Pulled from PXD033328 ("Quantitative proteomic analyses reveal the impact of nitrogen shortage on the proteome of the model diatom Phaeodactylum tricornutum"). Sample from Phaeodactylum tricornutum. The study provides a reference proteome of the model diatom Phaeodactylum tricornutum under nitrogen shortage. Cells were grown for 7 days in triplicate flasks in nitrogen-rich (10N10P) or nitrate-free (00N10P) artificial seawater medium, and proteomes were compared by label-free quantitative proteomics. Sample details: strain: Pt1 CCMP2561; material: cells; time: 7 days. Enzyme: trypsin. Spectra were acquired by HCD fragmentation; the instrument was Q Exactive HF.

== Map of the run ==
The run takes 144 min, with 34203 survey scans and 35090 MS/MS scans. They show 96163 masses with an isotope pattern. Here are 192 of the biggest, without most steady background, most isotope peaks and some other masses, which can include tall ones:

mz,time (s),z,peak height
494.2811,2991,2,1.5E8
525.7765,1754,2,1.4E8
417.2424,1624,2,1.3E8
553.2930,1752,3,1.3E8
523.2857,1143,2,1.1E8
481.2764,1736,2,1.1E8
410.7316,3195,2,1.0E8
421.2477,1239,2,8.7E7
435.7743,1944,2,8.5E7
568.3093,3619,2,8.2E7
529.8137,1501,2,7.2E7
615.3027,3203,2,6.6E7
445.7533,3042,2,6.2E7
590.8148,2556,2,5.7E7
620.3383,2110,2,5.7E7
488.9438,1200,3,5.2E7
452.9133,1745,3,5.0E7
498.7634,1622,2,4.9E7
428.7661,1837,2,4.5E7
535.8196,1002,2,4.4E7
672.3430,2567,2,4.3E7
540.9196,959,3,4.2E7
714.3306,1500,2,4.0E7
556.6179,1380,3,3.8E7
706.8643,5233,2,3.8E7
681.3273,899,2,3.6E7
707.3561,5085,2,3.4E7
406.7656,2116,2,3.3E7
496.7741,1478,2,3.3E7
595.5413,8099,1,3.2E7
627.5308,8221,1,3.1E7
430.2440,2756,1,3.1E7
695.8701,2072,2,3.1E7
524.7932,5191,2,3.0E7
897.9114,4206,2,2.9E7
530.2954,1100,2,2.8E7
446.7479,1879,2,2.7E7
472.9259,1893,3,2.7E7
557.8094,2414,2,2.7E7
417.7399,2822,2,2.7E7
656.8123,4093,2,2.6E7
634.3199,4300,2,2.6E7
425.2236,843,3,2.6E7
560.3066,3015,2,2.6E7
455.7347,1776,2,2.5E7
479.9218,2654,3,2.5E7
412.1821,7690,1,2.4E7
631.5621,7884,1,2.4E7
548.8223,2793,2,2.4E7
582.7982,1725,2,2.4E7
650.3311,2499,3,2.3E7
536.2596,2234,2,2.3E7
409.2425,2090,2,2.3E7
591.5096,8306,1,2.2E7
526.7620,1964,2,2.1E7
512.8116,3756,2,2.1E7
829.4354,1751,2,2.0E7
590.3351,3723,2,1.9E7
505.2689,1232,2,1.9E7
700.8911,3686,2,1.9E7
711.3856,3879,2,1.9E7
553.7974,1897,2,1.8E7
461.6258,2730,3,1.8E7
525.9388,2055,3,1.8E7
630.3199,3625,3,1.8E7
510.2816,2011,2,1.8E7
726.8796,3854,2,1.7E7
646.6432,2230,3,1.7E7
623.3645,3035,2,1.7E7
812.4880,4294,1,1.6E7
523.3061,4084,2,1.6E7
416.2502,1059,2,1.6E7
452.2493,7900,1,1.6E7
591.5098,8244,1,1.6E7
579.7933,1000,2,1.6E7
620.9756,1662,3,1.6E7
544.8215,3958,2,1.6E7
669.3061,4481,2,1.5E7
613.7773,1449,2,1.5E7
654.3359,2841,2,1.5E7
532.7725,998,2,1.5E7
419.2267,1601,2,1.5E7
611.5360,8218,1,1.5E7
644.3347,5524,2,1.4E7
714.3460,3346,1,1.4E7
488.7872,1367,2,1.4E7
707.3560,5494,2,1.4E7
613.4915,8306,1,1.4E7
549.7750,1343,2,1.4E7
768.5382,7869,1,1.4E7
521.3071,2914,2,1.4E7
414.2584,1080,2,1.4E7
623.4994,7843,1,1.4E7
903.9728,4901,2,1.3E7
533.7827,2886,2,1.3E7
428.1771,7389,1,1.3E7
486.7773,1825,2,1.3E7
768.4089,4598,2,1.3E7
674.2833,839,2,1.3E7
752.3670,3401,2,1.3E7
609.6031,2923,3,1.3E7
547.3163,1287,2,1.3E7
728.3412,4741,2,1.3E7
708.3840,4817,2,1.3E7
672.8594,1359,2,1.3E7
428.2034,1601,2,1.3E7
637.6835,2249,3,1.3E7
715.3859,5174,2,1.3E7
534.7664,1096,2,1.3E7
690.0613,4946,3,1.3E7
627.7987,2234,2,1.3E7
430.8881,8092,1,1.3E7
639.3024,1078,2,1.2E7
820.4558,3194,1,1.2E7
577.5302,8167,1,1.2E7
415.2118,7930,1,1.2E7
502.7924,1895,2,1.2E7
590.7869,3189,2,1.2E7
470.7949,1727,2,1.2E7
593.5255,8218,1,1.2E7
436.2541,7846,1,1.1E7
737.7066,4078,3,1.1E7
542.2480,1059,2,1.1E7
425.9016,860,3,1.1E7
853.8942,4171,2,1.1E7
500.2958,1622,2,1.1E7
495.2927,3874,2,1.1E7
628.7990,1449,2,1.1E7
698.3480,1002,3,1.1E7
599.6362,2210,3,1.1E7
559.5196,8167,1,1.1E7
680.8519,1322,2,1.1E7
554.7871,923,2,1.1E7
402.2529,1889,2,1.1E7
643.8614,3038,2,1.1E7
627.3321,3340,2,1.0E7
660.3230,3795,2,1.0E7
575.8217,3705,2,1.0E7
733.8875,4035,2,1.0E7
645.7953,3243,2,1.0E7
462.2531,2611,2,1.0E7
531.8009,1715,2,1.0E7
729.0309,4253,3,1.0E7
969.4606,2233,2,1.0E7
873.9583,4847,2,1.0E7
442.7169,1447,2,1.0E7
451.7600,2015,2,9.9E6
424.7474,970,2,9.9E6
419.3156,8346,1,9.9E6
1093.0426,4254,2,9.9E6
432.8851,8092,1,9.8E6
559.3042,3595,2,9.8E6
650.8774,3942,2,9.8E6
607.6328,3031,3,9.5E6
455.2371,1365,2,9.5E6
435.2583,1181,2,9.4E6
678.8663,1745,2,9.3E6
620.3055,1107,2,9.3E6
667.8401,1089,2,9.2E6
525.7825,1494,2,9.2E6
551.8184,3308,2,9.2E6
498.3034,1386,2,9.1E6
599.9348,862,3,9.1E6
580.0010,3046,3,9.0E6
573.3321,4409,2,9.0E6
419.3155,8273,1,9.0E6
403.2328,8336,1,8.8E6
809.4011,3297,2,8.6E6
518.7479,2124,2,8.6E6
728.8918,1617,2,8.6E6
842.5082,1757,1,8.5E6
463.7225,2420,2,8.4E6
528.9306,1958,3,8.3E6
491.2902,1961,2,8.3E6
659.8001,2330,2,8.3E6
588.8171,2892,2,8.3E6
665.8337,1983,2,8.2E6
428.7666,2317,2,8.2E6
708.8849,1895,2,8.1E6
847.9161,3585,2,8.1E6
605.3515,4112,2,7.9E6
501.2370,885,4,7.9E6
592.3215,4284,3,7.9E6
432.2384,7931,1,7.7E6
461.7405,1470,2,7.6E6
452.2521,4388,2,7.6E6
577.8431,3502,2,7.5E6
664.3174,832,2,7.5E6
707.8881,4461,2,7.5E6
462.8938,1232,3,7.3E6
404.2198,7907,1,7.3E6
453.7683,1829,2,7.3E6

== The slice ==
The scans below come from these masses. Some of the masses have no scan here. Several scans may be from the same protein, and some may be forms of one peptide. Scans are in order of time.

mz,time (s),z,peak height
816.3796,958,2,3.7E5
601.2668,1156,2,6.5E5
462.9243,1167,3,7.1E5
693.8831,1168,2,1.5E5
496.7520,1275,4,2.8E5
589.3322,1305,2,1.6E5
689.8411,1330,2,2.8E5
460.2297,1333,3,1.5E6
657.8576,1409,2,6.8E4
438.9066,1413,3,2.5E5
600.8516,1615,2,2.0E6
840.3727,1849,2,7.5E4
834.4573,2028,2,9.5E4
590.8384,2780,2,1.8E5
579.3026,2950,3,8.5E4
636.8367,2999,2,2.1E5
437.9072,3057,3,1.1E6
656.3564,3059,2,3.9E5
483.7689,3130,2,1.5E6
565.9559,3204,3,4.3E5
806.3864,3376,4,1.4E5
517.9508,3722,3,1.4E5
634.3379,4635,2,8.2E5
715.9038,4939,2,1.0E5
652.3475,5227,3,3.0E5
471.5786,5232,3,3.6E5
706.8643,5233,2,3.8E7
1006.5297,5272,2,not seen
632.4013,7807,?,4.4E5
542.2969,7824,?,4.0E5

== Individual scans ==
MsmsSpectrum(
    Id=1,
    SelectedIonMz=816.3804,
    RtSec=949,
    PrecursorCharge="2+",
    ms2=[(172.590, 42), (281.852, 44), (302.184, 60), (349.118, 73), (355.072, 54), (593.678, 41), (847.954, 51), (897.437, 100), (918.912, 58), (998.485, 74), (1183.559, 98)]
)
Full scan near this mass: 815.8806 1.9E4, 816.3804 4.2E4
Plausible peptides:
#1 SNM[+15.9949]VNATGGAYATTTR as its M+1 isotope (0.90)
Source protein: VWFA domain-containing protein (PHATRDRAFT_54892, B7G6X2)
Peak identities:
897.44,y9+
1183.56,y12+
998.49,y10+
349.12,b3+

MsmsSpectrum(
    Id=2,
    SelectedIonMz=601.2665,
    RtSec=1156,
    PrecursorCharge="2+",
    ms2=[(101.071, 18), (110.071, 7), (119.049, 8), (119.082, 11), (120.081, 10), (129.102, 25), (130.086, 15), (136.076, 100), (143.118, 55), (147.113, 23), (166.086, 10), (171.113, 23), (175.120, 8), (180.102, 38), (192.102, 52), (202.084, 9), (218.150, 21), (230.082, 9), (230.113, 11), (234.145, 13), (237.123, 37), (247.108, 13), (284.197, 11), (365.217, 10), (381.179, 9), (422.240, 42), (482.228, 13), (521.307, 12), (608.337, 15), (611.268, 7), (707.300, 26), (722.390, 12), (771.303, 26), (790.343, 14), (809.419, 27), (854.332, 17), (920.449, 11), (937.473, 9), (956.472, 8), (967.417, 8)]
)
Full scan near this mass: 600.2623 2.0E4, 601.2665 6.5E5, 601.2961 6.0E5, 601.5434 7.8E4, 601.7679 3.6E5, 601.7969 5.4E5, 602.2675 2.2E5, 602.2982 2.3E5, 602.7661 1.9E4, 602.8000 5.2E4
Plausible peptides:
#1 GILM[+15.9949]C[+57.0215]ETM[+15.9949]SK (0.99)
Source protein: Adenosylhomocysteinase (PHATRDRAFT_18319, B7FT14)
Peak identities:
143.12,a2+
771.30,y6+
707.30,y6-CH4SO+
129.10,y1-H2O+
147.11,y1+
171.11,b2+
854.33,y7-CH4SO+
130.09,y1-NH3+
482.23,y4+
234.15,y2+
284.20,b3+
381.18,y3+
967.42,y8-CH4SO+
611.27,y5+

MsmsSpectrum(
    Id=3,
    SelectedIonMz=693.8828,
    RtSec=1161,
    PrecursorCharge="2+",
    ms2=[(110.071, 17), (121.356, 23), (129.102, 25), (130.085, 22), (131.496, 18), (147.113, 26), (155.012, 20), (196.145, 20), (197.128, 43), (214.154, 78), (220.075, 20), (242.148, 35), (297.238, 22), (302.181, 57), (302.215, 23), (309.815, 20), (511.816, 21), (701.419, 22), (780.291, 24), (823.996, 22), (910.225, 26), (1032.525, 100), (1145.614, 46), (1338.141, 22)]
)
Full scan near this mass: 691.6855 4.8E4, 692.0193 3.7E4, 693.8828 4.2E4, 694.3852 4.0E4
Plausible peptides:
#1 QLISEDTTRPVK (0.90)
Source protein: WW domain-containing protein (PHATRDRAFT_40080, B7GAE9)
Peak identities:
1032.53,y9+
214.15,a2+
1145.61,y10+
197.13,int(PV)
242.15,b2+
147.11,y1+
129.10,y1-H2O+
701.42,y6+
130.09,y1-NH3+

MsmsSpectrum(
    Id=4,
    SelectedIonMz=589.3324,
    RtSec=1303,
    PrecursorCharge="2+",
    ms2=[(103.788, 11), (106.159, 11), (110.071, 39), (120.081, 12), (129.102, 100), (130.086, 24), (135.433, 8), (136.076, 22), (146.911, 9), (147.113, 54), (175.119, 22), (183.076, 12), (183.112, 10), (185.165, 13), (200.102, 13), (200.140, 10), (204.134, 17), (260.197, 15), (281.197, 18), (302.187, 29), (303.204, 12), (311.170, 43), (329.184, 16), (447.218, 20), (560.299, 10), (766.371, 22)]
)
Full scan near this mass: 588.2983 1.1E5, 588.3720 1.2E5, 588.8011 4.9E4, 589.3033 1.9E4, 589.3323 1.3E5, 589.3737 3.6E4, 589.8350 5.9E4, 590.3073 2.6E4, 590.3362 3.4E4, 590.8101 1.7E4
Plausible peptides:
#1 KAVIAGYGDVGK (0.90)
Source protein: Adenosylhomocysteinase (PHATRDRAFT_18319, B7FT14)
Peak identities:
129.10,y1-H2O+
147.11,y1+
130.09,y1-NH3+
136.08,imm(Y)
766.37,y8+
281.20,b3-H2O+
204.13,y2+
303.20,y3+
200.14,b2+
183.11,b2-NH3+

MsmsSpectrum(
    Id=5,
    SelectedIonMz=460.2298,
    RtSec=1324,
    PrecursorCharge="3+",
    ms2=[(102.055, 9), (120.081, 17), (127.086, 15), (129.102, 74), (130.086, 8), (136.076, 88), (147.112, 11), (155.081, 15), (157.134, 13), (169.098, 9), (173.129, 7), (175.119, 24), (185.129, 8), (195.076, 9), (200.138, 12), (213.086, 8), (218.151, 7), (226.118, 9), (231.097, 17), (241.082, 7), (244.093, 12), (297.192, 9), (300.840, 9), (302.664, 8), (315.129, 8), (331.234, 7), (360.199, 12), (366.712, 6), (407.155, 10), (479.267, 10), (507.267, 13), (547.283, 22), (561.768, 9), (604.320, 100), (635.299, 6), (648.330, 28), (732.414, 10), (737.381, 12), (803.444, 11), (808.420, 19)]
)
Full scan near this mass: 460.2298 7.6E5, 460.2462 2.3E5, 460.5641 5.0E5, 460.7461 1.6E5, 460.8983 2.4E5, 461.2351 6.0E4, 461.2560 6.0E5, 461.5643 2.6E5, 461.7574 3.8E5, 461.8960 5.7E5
Plausible peptides:
#1 EEYGPAKPFGGAR (0.99)
Source protein: Adenosylhomocysteinase (PHATRDRAFT_18319, B7FT14)
Peak identities:
604.32,y6+
136.08,imm(Y)
175.12,y1+
231.10,a2+
120.08,imm(F)
127.09,int(GP-CO)
155.08,int(GP)
507.27,y5+
360.20,y4+
200.14,int(AK)
803.44,y8+
732.41,y7+
479.27,y10++
226.12,int(GPA)
102.06,a1+
169.10,int(PA)
297.19,int(PAK)
302.66,y6++
241.08,b2-H2O+
366.71,y7++

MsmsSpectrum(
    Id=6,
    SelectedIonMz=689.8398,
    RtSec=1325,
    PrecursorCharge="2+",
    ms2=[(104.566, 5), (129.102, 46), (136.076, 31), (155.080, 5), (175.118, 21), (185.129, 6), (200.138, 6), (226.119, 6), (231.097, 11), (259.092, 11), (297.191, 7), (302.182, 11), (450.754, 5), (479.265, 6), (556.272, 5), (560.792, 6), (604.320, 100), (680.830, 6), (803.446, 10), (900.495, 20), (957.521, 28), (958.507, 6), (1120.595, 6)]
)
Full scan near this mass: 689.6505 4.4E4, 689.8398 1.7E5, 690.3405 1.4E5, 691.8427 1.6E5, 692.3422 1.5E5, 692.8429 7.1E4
Same neutral mass as scan 5, in a different charge state and at about the same time. Recurring here: scan 5's y1+, y6+, y8+ and y10++.
Plausible peptides:
#1 EEYGPAKPFGGAR (0.99)
Source protein: Adenosylhomocysteinase (PHATRDRAFT_18319, B7FT14)
Peak identities:
604.32,y6+
136.08,imm(Y)
957.52,y10+
175.12,y1+
900.50,y9+
259.09,b2+
231.10,a2+
803.45,y8+
297.19,int(PAK)
226.12,int(GPA)
680.83,precursor-H2O++
560.79,y11++
200.14,int(AK)
1120.60,y11+
479.27,y10++
450.75,y9++
155.08,int(GP)

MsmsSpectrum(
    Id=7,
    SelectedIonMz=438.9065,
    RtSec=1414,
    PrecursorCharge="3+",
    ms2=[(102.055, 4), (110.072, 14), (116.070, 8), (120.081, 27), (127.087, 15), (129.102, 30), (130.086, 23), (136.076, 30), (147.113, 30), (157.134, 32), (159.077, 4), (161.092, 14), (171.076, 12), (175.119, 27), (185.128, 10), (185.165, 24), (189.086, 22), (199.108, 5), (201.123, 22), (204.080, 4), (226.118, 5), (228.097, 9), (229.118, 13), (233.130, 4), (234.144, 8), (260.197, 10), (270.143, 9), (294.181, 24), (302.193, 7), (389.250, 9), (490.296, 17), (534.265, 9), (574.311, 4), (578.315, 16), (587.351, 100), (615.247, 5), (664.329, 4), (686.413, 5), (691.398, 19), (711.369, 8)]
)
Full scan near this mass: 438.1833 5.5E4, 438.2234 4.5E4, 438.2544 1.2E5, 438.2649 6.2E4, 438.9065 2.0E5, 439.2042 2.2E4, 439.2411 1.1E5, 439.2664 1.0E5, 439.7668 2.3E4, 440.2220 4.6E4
Plausible peptides:
#1 IVEVYHDQAIK (0.90)
Source protein: VWFA domain-containing protein (PHATRDRAFT_54892, B7G6X2)
Peak identities:
147.11,y1+
129.10,y1-H2O+
136.08,imm(Y)
185.17,a2+
130.09,y1-NH3+
110.07,imm(H)
260.20,y2+
711.37,y6+
574.31,y5+
102.06,imm(E)

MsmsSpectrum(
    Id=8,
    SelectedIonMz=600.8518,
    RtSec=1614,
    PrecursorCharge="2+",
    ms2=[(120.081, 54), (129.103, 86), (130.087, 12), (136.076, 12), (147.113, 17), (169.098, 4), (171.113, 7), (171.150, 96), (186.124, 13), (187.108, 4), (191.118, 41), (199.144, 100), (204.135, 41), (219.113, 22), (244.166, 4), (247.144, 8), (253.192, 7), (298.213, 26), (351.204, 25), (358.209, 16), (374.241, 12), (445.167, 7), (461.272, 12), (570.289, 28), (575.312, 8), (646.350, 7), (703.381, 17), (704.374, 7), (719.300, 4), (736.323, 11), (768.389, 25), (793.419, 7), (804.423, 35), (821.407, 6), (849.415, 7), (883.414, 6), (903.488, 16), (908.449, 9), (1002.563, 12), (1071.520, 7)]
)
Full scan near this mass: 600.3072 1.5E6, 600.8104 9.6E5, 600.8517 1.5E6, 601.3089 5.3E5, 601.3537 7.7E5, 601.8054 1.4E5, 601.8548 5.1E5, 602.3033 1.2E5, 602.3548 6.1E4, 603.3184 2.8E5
Plausible peptides:
#1 VVVVTGANSGLGK (0.99)
Source protein: Uncharacterized protein (PTTT1_LOCUS47793, A0A8J9SHY6)
Peak identities:
199.14,b2+
171.15,a2+
129.10,y1-H2O+
204.14,y2+
804.42,y9+
298.21,b3+
703.38,y8+
147.11,y1+
903.49,y10+
186.12,y2-H2O+
374.24,y4+
461.27,y5+
1002.56,y11+
130.09,y1-NH3+
575.31,y6+
171.11,int(GL)
646.35,y7+
187.11,y2-NH3+

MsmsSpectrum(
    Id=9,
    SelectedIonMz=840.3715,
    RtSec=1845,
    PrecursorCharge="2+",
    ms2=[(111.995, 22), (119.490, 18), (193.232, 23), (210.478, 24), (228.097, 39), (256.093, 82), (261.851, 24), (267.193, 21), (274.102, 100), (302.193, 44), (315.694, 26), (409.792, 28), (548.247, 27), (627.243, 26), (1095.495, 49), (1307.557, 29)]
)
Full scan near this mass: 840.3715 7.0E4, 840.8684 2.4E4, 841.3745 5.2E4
Plausible peptides:
#1 DGTVPDPSSTDNAEFK (0.60)
Source protein: Adenosylhomocysteinase (PHATRDRAFT_18319, B7FT14), if the peptide is right
Peak identities:
274.10,b3+
256.09,b3-H2O+
1095.50,y10+
1307.56,y12+
548.25,y10++

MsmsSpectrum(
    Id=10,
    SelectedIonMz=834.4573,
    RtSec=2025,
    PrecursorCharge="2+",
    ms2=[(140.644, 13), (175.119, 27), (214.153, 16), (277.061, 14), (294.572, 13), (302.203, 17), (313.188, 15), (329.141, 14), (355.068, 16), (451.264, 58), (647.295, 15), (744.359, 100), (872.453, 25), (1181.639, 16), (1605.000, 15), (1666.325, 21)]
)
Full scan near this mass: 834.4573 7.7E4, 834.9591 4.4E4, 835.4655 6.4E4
Plausible peptides:
#1 QIAQELLKPGGSEAAR (0.90)
Source protein: Band 7 domain-containing protein (PTTT1_LOCUS1349, A0A8J9SD25)
Peak identities:
744.36,y8+
175.12,y1+
872.45,y9+
214.15,a2+
313.19,b3+

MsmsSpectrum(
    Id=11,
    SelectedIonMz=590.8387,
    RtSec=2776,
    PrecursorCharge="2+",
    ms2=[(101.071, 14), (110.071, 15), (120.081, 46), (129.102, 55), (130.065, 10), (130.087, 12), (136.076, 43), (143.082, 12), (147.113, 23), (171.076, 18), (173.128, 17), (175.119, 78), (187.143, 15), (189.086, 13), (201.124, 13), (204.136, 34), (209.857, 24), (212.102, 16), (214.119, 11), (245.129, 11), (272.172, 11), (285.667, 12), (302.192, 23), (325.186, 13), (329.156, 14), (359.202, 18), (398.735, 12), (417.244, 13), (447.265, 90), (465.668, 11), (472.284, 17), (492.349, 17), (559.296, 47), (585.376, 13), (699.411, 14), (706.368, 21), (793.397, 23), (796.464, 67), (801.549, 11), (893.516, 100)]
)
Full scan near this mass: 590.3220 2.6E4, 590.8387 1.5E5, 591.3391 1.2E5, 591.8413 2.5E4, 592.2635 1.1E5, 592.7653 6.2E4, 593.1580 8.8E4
Plausible peptides:
#1 STVPPNILSPR (0.99)
Source protein: Glycine cleavage system P protein (GDCP, B7G5Z8)
Peak identities:
893.52,y8+
447.27,y8++
175.12,y1+
796.46,y7+
171.08,b2-H2O+
359.20,y3+
173.13,int(TV-CO)
472.28,y4+
212.10,int(PN)
699.41,y6+
201.12,int(TV)
585.38,y5+
189.09,b2+
325.19,int(PNI)
398.74,y7++
272.17,y2+

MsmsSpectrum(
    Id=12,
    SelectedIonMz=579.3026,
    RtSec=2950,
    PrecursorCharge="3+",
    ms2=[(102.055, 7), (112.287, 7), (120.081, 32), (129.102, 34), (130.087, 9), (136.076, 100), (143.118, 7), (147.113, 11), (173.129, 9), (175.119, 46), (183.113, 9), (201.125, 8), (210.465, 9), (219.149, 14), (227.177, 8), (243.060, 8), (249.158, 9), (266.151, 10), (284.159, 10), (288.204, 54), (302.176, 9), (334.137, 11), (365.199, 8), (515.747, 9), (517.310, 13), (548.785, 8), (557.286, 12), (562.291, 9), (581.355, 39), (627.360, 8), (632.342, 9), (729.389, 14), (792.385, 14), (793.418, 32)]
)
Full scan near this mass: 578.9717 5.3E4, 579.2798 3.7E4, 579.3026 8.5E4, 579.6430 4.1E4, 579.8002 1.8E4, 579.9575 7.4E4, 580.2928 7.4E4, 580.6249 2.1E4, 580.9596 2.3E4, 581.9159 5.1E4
Plausible peptides:
#1 RYEITEITPDTQIR as its M+1 isotope (0.90)
Source protein: Band 7 domain-containing protein (PTTT1_LOCUS1349, A0A8J9SD25)
Peak identities:
136.08,imm(Y)
288.20,y2+
175.12,y1+
792.39,b6+
729.39,y6+
517.31,y4+
562.29,b4+
632.34,y5+
365.20,y6++
102.06,imm(E)

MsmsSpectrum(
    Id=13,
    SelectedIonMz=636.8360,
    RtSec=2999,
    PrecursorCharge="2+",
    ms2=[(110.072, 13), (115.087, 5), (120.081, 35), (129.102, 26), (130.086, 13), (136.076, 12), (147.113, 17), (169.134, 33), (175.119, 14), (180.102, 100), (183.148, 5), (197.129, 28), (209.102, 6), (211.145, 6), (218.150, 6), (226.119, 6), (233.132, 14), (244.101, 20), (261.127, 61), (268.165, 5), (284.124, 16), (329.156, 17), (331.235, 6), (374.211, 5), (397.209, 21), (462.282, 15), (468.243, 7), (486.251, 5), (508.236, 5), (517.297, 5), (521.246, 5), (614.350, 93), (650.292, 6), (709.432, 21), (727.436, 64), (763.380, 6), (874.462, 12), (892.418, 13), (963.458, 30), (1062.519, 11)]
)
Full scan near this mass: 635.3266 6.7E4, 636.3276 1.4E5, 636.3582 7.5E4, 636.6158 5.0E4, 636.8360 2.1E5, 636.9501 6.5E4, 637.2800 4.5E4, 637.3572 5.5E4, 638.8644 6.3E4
Plausible peptides:
#1 LPVAEIESVC[+57.0215]R (0.90)
Source protein: VWFA domain-containing protein (PHATRDRAFT_54892, B7G6X2)
Peak identities:
963.46,y8+
175.12,y1+
892.42,y7+
1062.52,y9+
763.38,y6+
650.29,y5+
211.15,b2+
521.25,y4+
183.15,a2+

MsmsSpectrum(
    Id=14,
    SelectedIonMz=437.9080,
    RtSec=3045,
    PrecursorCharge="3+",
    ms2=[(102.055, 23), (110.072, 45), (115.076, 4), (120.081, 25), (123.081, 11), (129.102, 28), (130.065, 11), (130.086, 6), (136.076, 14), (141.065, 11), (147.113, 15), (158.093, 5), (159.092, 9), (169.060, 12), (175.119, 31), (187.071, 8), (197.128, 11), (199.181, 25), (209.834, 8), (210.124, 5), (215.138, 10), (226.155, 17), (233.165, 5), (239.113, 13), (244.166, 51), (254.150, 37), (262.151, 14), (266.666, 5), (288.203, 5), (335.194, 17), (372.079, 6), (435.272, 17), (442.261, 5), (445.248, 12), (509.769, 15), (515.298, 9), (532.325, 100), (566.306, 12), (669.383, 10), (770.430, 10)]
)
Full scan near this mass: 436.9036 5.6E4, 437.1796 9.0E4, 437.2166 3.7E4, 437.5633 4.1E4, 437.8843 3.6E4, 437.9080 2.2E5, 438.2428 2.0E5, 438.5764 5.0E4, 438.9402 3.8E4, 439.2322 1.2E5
Plausible peptides:
#1 EGEILTHPIFR (0.99)
Source protein: Glycine cleavage system P protein (GDCP, B7G5Z8)
Peak identities:
532.33,y4+
110.07,imm(H)
175.12,y1+
120.08,imm(F)
102.06,a1+
435.27,y3+
335.19,y5++
239.11,int(TH)
169.06,b2-H2O+
197.13,int(LT-H2O)
215.14,int(LT)
669.38,y5+
770.43,y6+
515.30,y4-NH3+
187.07,b2+
442.26,y7++
266.67,y4++
158.09,y1-NH3+

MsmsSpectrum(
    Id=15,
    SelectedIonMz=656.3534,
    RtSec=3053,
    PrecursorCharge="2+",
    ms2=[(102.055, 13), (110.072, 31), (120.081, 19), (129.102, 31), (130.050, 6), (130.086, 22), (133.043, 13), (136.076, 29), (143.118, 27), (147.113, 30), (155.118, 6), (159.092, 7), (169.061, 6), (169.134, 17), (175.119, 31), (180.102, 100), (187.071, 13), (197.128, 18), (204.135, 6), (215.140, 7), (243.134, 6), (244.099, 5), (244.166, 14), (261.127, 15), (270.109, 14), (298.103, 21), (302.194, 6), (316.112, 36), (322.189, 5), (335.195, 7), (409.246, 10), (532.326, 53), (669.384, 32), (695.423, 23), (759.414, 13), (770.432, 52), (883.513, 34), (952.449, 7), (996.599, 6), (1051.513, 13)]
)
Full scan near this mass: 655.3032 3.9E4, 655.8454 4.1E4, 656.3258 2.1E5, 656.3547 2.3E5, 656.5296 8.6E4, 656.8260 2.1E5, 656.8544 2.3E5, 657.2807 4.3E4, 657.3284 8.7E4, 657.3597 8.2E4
The same neutral mass as scan 14, at another charge and at about the same time. Recurring here: scan 14's b2+, y1+, y4+, y5+, y5++ and y6+.
Plausible peptides:
#1 EGEILTHPIFR (0.90)
Source protein: Glycine cleavage system P protein (GDCP, B7G5Z8)
Peak identities:
532.33,y4+
770.43,y6+
316.11,b3+
883.51,y7+
669.38,y5+
110.07,imm(H)
175.12,y1+
298.10,b3-H2O+
120.08,imm(F)
197.13,int(LT-H2O)
187.07,b2+
102.06,a1+
215.14,int(LT)
335.20,y5++
169.06,b2-H2O+
996.60,y8+
243.13,int(EI)
322.19,y2+

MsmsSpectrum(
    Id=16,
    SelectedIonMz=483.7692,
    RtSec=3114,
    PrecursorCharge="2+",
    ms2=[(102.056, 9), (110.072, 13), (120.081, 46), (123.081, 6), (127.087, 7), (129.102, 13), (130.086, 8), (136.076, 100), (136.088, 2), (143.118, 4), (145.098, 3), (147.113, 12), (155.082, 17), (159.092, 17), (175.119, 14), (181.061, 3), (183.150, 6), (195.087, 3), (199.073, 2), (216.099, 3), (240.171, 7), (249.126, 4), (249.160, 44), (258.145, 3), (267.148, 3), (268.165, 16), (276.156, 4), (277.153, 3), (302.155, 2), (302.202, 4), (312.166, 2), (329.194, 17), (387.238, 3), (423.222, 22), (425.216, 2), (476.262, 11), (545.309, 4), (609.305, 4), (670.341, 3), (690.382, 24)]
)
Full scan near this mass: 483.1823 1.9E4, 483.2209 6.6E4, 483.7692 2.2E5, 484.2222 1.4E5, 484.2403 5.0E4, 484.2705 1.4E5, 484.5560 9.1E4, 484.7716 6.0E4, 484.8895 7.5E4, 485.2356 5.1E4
Plausible peptides:
#1 YIGPIFEK (0.90)
Source protein: Thioredoxin (Trx-h1, B7G0C9)
Peak identities:
136.08,imm(Y)
120.08,imm(F)
249.16,a2+
690.38,y6+
423.22,y3+
155.08,int(GP)
268.17,int(IGP)
129.10,y1-H2O+
147.11,y1+
102.06,imm(E)
130.09,y1-NH3+
127.09,int(GP-CO)
276.16,y2+
258.15,y2-H2O+
277.15,b2+

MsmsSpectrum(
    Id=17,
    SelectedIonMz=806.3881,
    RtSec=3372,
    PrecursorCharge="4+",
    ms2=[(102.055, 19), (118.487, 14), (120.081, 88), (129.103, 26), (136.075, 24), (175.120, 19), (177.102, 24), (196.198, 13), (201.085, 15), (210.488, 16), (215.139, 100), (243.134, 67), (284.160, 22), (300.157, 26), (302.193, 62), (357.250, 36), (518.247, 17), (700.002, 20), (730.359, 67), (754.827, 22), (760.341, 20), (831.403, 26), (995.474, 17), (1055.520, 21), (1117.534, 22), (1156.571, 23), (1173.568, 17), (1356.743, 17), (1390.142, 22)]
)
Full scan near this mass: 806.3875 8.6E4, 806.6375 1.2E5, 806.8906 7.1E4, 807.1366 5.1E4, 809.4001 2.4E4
Plausible peptides:
#1 LEGFSESQLNVDRPDQGPPTSHTGSWGAPR (0.60)
Source protein: WW domain-containing protein (PHATRDRAFT_40080, B7GAE9), if the peptide is right
Peak identities:
215.14,a2+
120.08,imm(F)
243.13,b2+
730.36,y7+
831.40,y8+
300.16,b3+
1156.57,y11+
1055.52,y10+
175.12,y1+
102.06,imm(E)

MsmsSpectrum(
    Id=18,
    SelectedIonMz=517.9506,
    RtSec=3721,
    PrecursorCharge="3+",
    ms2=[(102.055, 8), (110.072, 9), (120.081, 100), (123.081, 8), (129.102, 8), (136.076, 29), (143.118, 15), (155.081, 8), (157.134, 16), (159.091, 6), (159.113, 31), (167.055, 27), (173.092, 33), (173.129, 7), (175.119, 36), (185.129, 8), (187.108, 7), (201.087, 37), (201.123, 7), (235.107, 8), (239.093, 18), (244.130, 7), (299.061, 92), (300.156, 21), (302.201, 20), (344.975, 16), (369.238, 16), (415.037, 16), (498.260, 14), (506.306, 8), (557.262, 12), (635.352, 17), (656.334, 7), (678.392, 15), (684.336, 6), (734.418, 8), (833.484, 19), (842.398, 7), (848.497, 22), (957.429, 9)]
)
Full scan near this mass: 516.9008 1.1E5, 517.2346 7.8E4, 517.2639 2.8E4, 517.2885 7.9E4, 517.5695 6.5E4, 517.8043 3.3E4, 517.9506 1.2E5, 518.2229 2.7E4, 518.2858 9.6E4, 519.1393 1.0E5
Plausible peptides:
#1 AEAIGIEVIVGEHSK (0.60)
Source protein: Glycine cleavage system P protein (GDCP, B7G5Z8), if the peptide is right
Peak identities:
201.09,b2+
173.09,a2+
557.26,y5+
110.07,imm(H)
102.06,imm(E)
129.10,y1-H2O+
244.13,a3+
656.33,y6+

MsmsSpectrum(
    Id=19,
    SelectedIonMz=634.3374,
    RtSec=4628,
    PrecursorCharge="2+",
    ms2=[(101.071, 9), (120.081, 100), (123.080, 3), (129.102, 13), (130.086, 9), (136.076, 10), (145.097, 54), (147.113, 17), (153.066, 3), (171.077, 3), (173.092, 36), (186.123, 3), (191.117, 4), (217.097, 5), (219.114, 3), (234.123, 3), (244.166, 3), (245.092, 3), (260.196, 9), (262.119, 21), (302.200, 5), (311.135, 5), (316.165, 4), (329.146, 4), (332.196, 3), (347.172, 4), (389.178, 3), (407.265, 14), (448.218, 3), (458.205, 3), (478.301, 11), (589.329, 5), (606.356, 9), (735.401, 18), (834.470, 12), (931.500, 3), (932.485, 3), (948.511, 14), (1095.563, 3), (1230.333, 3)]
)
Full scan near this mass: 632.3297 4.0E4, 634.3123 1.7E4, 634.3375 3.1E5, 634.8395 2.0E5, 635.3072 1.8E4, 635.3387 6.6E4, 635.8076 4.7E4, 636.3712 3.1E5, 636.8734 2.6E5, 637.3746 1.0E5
Plausible peptides:
#1 TAFNVEQAFLK (0.99)
Source protein: Uncharacterized protein (Rab2, B7G5M5)
Peak identities:
120.08,imm(F)
145.10,a2+
173.09,b2+
262.12,int(FN)
735.40,y6+
147.11,y1+
407.27,y3+
948.51,y8+
129.10,y1-H2O+
834.47,y7+
478.30,y4+
606.36,y5+
101.07,imm(Q)
260.20,y2+
130.09,y1-NH3+
589.33,y5-NH3+
311.14,int(EQA-H2O)
329.15,int(EQA)
347.17,int(QAF)
191.12,int(AF-CO)
219.11,int(AF)
234.12,int(FN-CO)
332.20,int(AFL)

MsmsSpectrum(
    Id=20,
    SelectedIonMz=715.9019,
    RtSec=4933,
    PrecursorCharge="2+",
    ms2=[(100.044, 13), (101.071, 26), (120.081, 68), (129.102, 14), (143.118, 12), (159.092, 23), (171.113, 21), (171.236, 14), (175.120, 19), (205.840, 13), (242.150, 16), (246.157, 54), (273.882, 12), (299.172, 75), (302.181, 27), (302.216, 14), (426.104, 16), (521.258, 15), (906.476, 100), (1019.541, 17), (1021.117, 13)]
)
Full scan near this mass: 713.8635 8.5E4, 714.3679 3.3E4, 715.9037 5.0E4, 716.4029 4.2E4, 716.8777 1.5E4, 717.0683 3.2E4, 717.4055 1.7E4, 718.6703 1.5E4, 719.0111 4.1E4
Plausible peptides:
#1 AVQLLPTYLADAR (0.99)
Source protein: Aminotransferase class I/classII large domain-containing protein (PTTT1_LOCUS54659, A0A8J9T849)
Peak identities:
906.48,y8+
299.17,b3+
246.16,y2+
101.07,imm(Q)
171.11,b2+
175.12,y1+
242.15,int(QL)
143.12,a2+

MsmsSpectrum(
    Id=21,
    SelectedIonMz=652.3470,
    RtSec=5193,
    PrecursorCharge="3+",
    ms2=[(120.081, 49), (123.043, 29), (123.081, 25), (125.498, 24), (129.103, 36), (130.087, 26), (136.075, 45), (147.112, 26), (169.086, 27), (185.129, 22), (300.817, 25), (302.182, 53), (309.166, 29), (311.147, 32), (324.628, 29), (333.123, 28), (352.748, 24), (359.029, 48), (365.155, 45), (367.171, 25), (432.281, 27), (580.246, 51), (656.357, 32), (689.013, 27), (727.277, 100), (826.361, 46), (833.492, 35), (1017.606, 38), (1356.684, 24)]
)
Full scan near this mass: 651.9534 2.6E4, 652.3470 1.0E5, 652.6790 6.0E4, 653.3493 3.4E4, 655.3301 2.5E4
Plausible peptides:
#1 AHEGNAM[+15.9949]VIAATDLLALTK (0.90)
Source protein: Glycine cleavage system P protein (GDCP, B7G5Z8)
Peak identities:
727.28,b7+
580.25,b6+
129.10,y1-H2O+
333.12,int(NAM[+15.9949])
432.28,y4+
130.09,y1-NH3+
147.11,y1+

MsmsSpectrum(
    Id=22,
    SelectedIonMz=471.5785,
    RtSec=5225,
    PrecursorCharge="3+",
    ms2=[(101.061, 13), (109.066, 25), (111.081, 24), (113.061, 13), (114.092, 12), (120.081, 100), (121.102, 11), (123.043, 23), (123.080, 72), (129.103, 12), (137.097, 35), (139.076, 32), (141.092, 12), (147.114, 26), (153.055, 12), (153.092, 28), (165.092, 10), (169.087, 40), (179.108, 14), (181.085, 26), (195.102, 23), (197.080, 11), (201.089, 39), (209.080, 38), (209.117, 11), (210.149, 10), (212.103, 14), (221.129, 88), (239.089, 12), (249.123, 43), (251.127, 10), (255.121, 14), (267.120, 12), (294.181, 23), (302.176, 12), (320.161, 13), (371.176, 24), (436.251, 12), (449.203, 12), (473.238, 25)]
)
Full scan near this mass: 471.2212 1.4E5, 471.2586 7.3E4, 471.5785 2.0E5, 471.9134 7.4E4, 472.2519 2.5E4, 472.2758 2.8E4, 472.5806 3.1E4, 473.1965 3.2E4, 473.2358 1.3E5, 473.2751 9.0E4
Plausible peptides:
#1 TFAEIPNGFAAFK (0.98)
Source protein: Protein fucoxanthin chlorophyll a/c protein (PTTT1_LOCUS28972, A0A8J9SPA9)
Peak identities:
120.08,imm(F)
221.13,a2+
249.12,b2+
147.11,y1+
294.18,y2+
320.16,b3+
436.25,y4+
449.20,b4+
129.10,y1-H2O+

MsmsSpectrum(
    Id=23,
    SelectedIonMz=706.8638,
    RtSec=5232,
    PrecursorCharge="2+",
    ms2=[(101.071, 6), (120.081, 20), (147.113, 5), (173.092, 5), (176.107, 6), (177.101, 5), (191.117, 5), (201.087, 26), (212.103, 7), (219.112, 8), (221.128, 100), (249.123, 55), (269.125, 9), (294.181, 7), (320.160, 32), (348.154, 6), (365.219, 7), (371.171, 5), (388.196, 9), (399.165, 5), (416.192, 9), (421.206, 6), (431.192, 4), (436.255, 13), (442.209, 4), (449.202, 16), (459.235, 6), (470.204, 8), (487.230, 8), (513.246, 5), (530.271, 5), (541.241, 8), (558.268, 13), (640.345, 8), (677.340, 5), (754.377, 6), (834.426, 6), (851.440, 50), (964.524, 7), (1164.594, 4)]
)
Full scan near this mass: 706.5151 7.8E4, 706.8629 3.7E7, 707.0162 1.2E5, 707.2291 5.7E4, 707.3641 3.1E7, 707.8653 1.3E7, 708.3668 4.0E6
Same neutral mass as scan 22, in a different charge state and at about the same time. The peaks in common include scan 22's b2+, b3+, b4+, y1+, y2+ and y4+.
Plausible peptides:
#1 TFAEIPNGFAAFK (0.99)
Source protein: Protein fucoxanthin chlorophyll a/c protein (PTTT1_LOCUS28972, A0A8J9SPA9)
Peak identities:
221.13,a2+
249.12,b2+
851.44,y8+
320.16,b3+
201.09,int(AE)
120.08,imm(F)
449.20,b4+
558.27,int(PNGFAA)
436.26,y4+
416.19,int(PNGF)
269.13,int(PNG)
219.11,int(FA)
487.23,int(PNGFA)
640.35,y6+
212.10,int(PN)
294.18,y2+
365.22,y3+
964.52,y9+
348.15,int(FAE)
421.21,a4+
173.09,int(AE-CO)
191.12,int(FA-CO)
147.11,y1+
1164.59,y11+
431.19,b4-H2O+

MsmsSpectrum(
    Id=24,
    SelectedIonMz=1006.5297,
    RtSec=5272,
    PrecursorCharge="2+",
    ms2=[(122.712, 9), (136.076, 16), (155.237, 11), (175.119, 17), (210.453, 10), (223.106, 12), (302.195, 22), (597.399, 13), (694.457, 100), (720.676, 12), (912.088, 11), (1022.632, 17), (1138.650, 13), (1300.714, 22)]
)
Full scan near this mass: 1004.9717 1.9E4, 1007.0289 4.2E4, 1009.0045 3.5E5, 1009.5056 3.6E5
Plausible peptides:
#1 SYIGAGYYDTQVPPVILR (0.90)
Source protein: Glycine cleavage system P protein (GDCP, B7G5Z8)
Peak identities:
694.46,y6+
1300.71,y11+
1022.63,y9+
175.12,y1+
136.08,imm(Y)
597.40,y5+
223.11,a2+

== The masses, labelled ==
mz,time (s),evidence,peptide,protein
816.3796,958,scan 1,SNM[+15.9949]VNATGGAYATTTR as its M+1 isotope,VWFA domain-containing protein (B7G6X2)
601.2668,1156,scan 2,GILM[+15.9949]C[+57.0215]ETM[+15.9949]SK,Adenosylhomocysteinase (B7FT14)
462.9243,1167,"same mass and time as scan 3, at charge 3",QLISEDTTRPVK,WW domain-containing protein (B7GAE9)
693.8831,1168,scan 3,QLISEDTTRPVK,WW domain-containing protein (B7GAE9)
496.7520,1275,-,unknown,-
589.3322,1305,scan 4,KAVIAGYGDVGK,Adenosylhomocysteinase (B7FT14)
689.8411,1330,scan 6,EEYGPAKPFGGAR,Adenosylhomocysteinase (B7FT14)
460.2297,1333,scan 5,EEYGPAKPFGGAR,Adenosylhomocysteinase (B7FT14)
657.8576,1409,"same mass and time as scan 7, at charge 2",IVEVYHDQAIK,VWFA domain-containing protein (B7G6X2)
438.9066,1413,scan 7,IVEVYHDQAIK,VWFA domain-containing protein (B7G6X2)
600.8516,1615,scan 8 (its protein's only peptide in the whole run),VVVVTGANSGLGK,Uncharacterized protein (A0A8J9SHY6) (rests on one peptide)
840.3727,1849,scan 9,DGTVPDPSSTDNAEFK (uncertain),"Adenosylhomocysteinase (B7FT14), if the peptide is right"
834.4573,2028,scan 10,QIAQELLKPGGSEAAR,Band 7 domain-containing protein (A0A8J9SD25)
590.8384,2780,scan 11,STVPPNILSPR,GDCP
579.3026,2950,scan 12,RYEITEITPDTQIR as its M+1 isotope,Band 7 domain-containing protein (A0A8J9SD25)
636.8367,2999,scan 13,LPVAEIESVC[+57.0215]R,VWFA domain-containing protein (B7G6X2)
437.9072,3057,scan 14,EGEILTHPIFR,GDCP
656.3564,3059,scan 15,EGEILTHPIFR,GDCP
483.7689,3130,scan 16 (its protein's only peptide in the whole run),YIGPIFEK,Trx-h1 (rests on one peptide)
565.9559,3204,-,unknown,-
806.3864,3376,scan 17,LEGFSESQLNVDRPDQGPPTSHTGSWGAPR (uncertain),"WW domain-containing protein (B7GAE9), if the peptide is right"
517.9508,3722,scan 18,AEAIGIEVIVGEHSK (uncertain),"GDCP, if the peptide is right"
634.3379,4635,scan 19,TAFNVEQAFLK,Rab2
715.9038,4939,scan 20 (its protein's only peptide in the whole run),AVQLLPTYLADAR,Aminotransferase class I/classII large domain-containing protein (A0A8J9T849) (rests on one peptide)
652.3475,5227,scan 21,AHEGNAM[+15.9949]VIAATDLLALTK,GDCP
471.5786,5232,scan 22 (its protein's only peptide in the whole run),TFAEIPNGFAAFK,Protein fucoxanthin chlorophyll a/c protein (A0A8J9SPA9) (rests on one peptide)
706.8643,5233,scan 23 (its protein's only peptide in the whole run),TFAEIPNGFAAFK,Protein fucoxanthin chlorophyll a/c protein (A0A8J9SPA9) (rests on one peptide)
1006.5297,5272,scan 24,SYIGAGYYDTQVPPVILR,GDCP
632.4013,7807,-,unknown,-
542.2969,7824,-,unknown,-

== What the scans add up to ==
- Scans 1, 7 and 13: 3 peptides of VWFA domain-containing protein (PHATRDRAFT_54892, B7G6X2). These scans cover residues 228-238, 314-324 and 496-511 of its 523 residues.
- Scans 2, 4, 5 and 6: 3 peptides of Adenosylhomocysteinase (PHATRDRAFT_18319, B7FT14). These scans cover residues 36-48, 262-273 and 327-336 of its 481 residues. Scan 9 may belong here too.
- Scans 10 and 12: 2 peptides of Band 7 domain-containing protein (PTTT1_LOCUS1349, A0A8J9SD25). These scans cover residues 193-206 and 290-305 of its 385 residues.
- Scans 11, 14, 15, 21 and 24: 4 peptides of Glycine cleavage system P protein (GDCP, B7G5Z8). These scans cover residues 67-77, 106-123, 265-283 and 497-507 of its 1005 residues. Scan 18 may belong here too.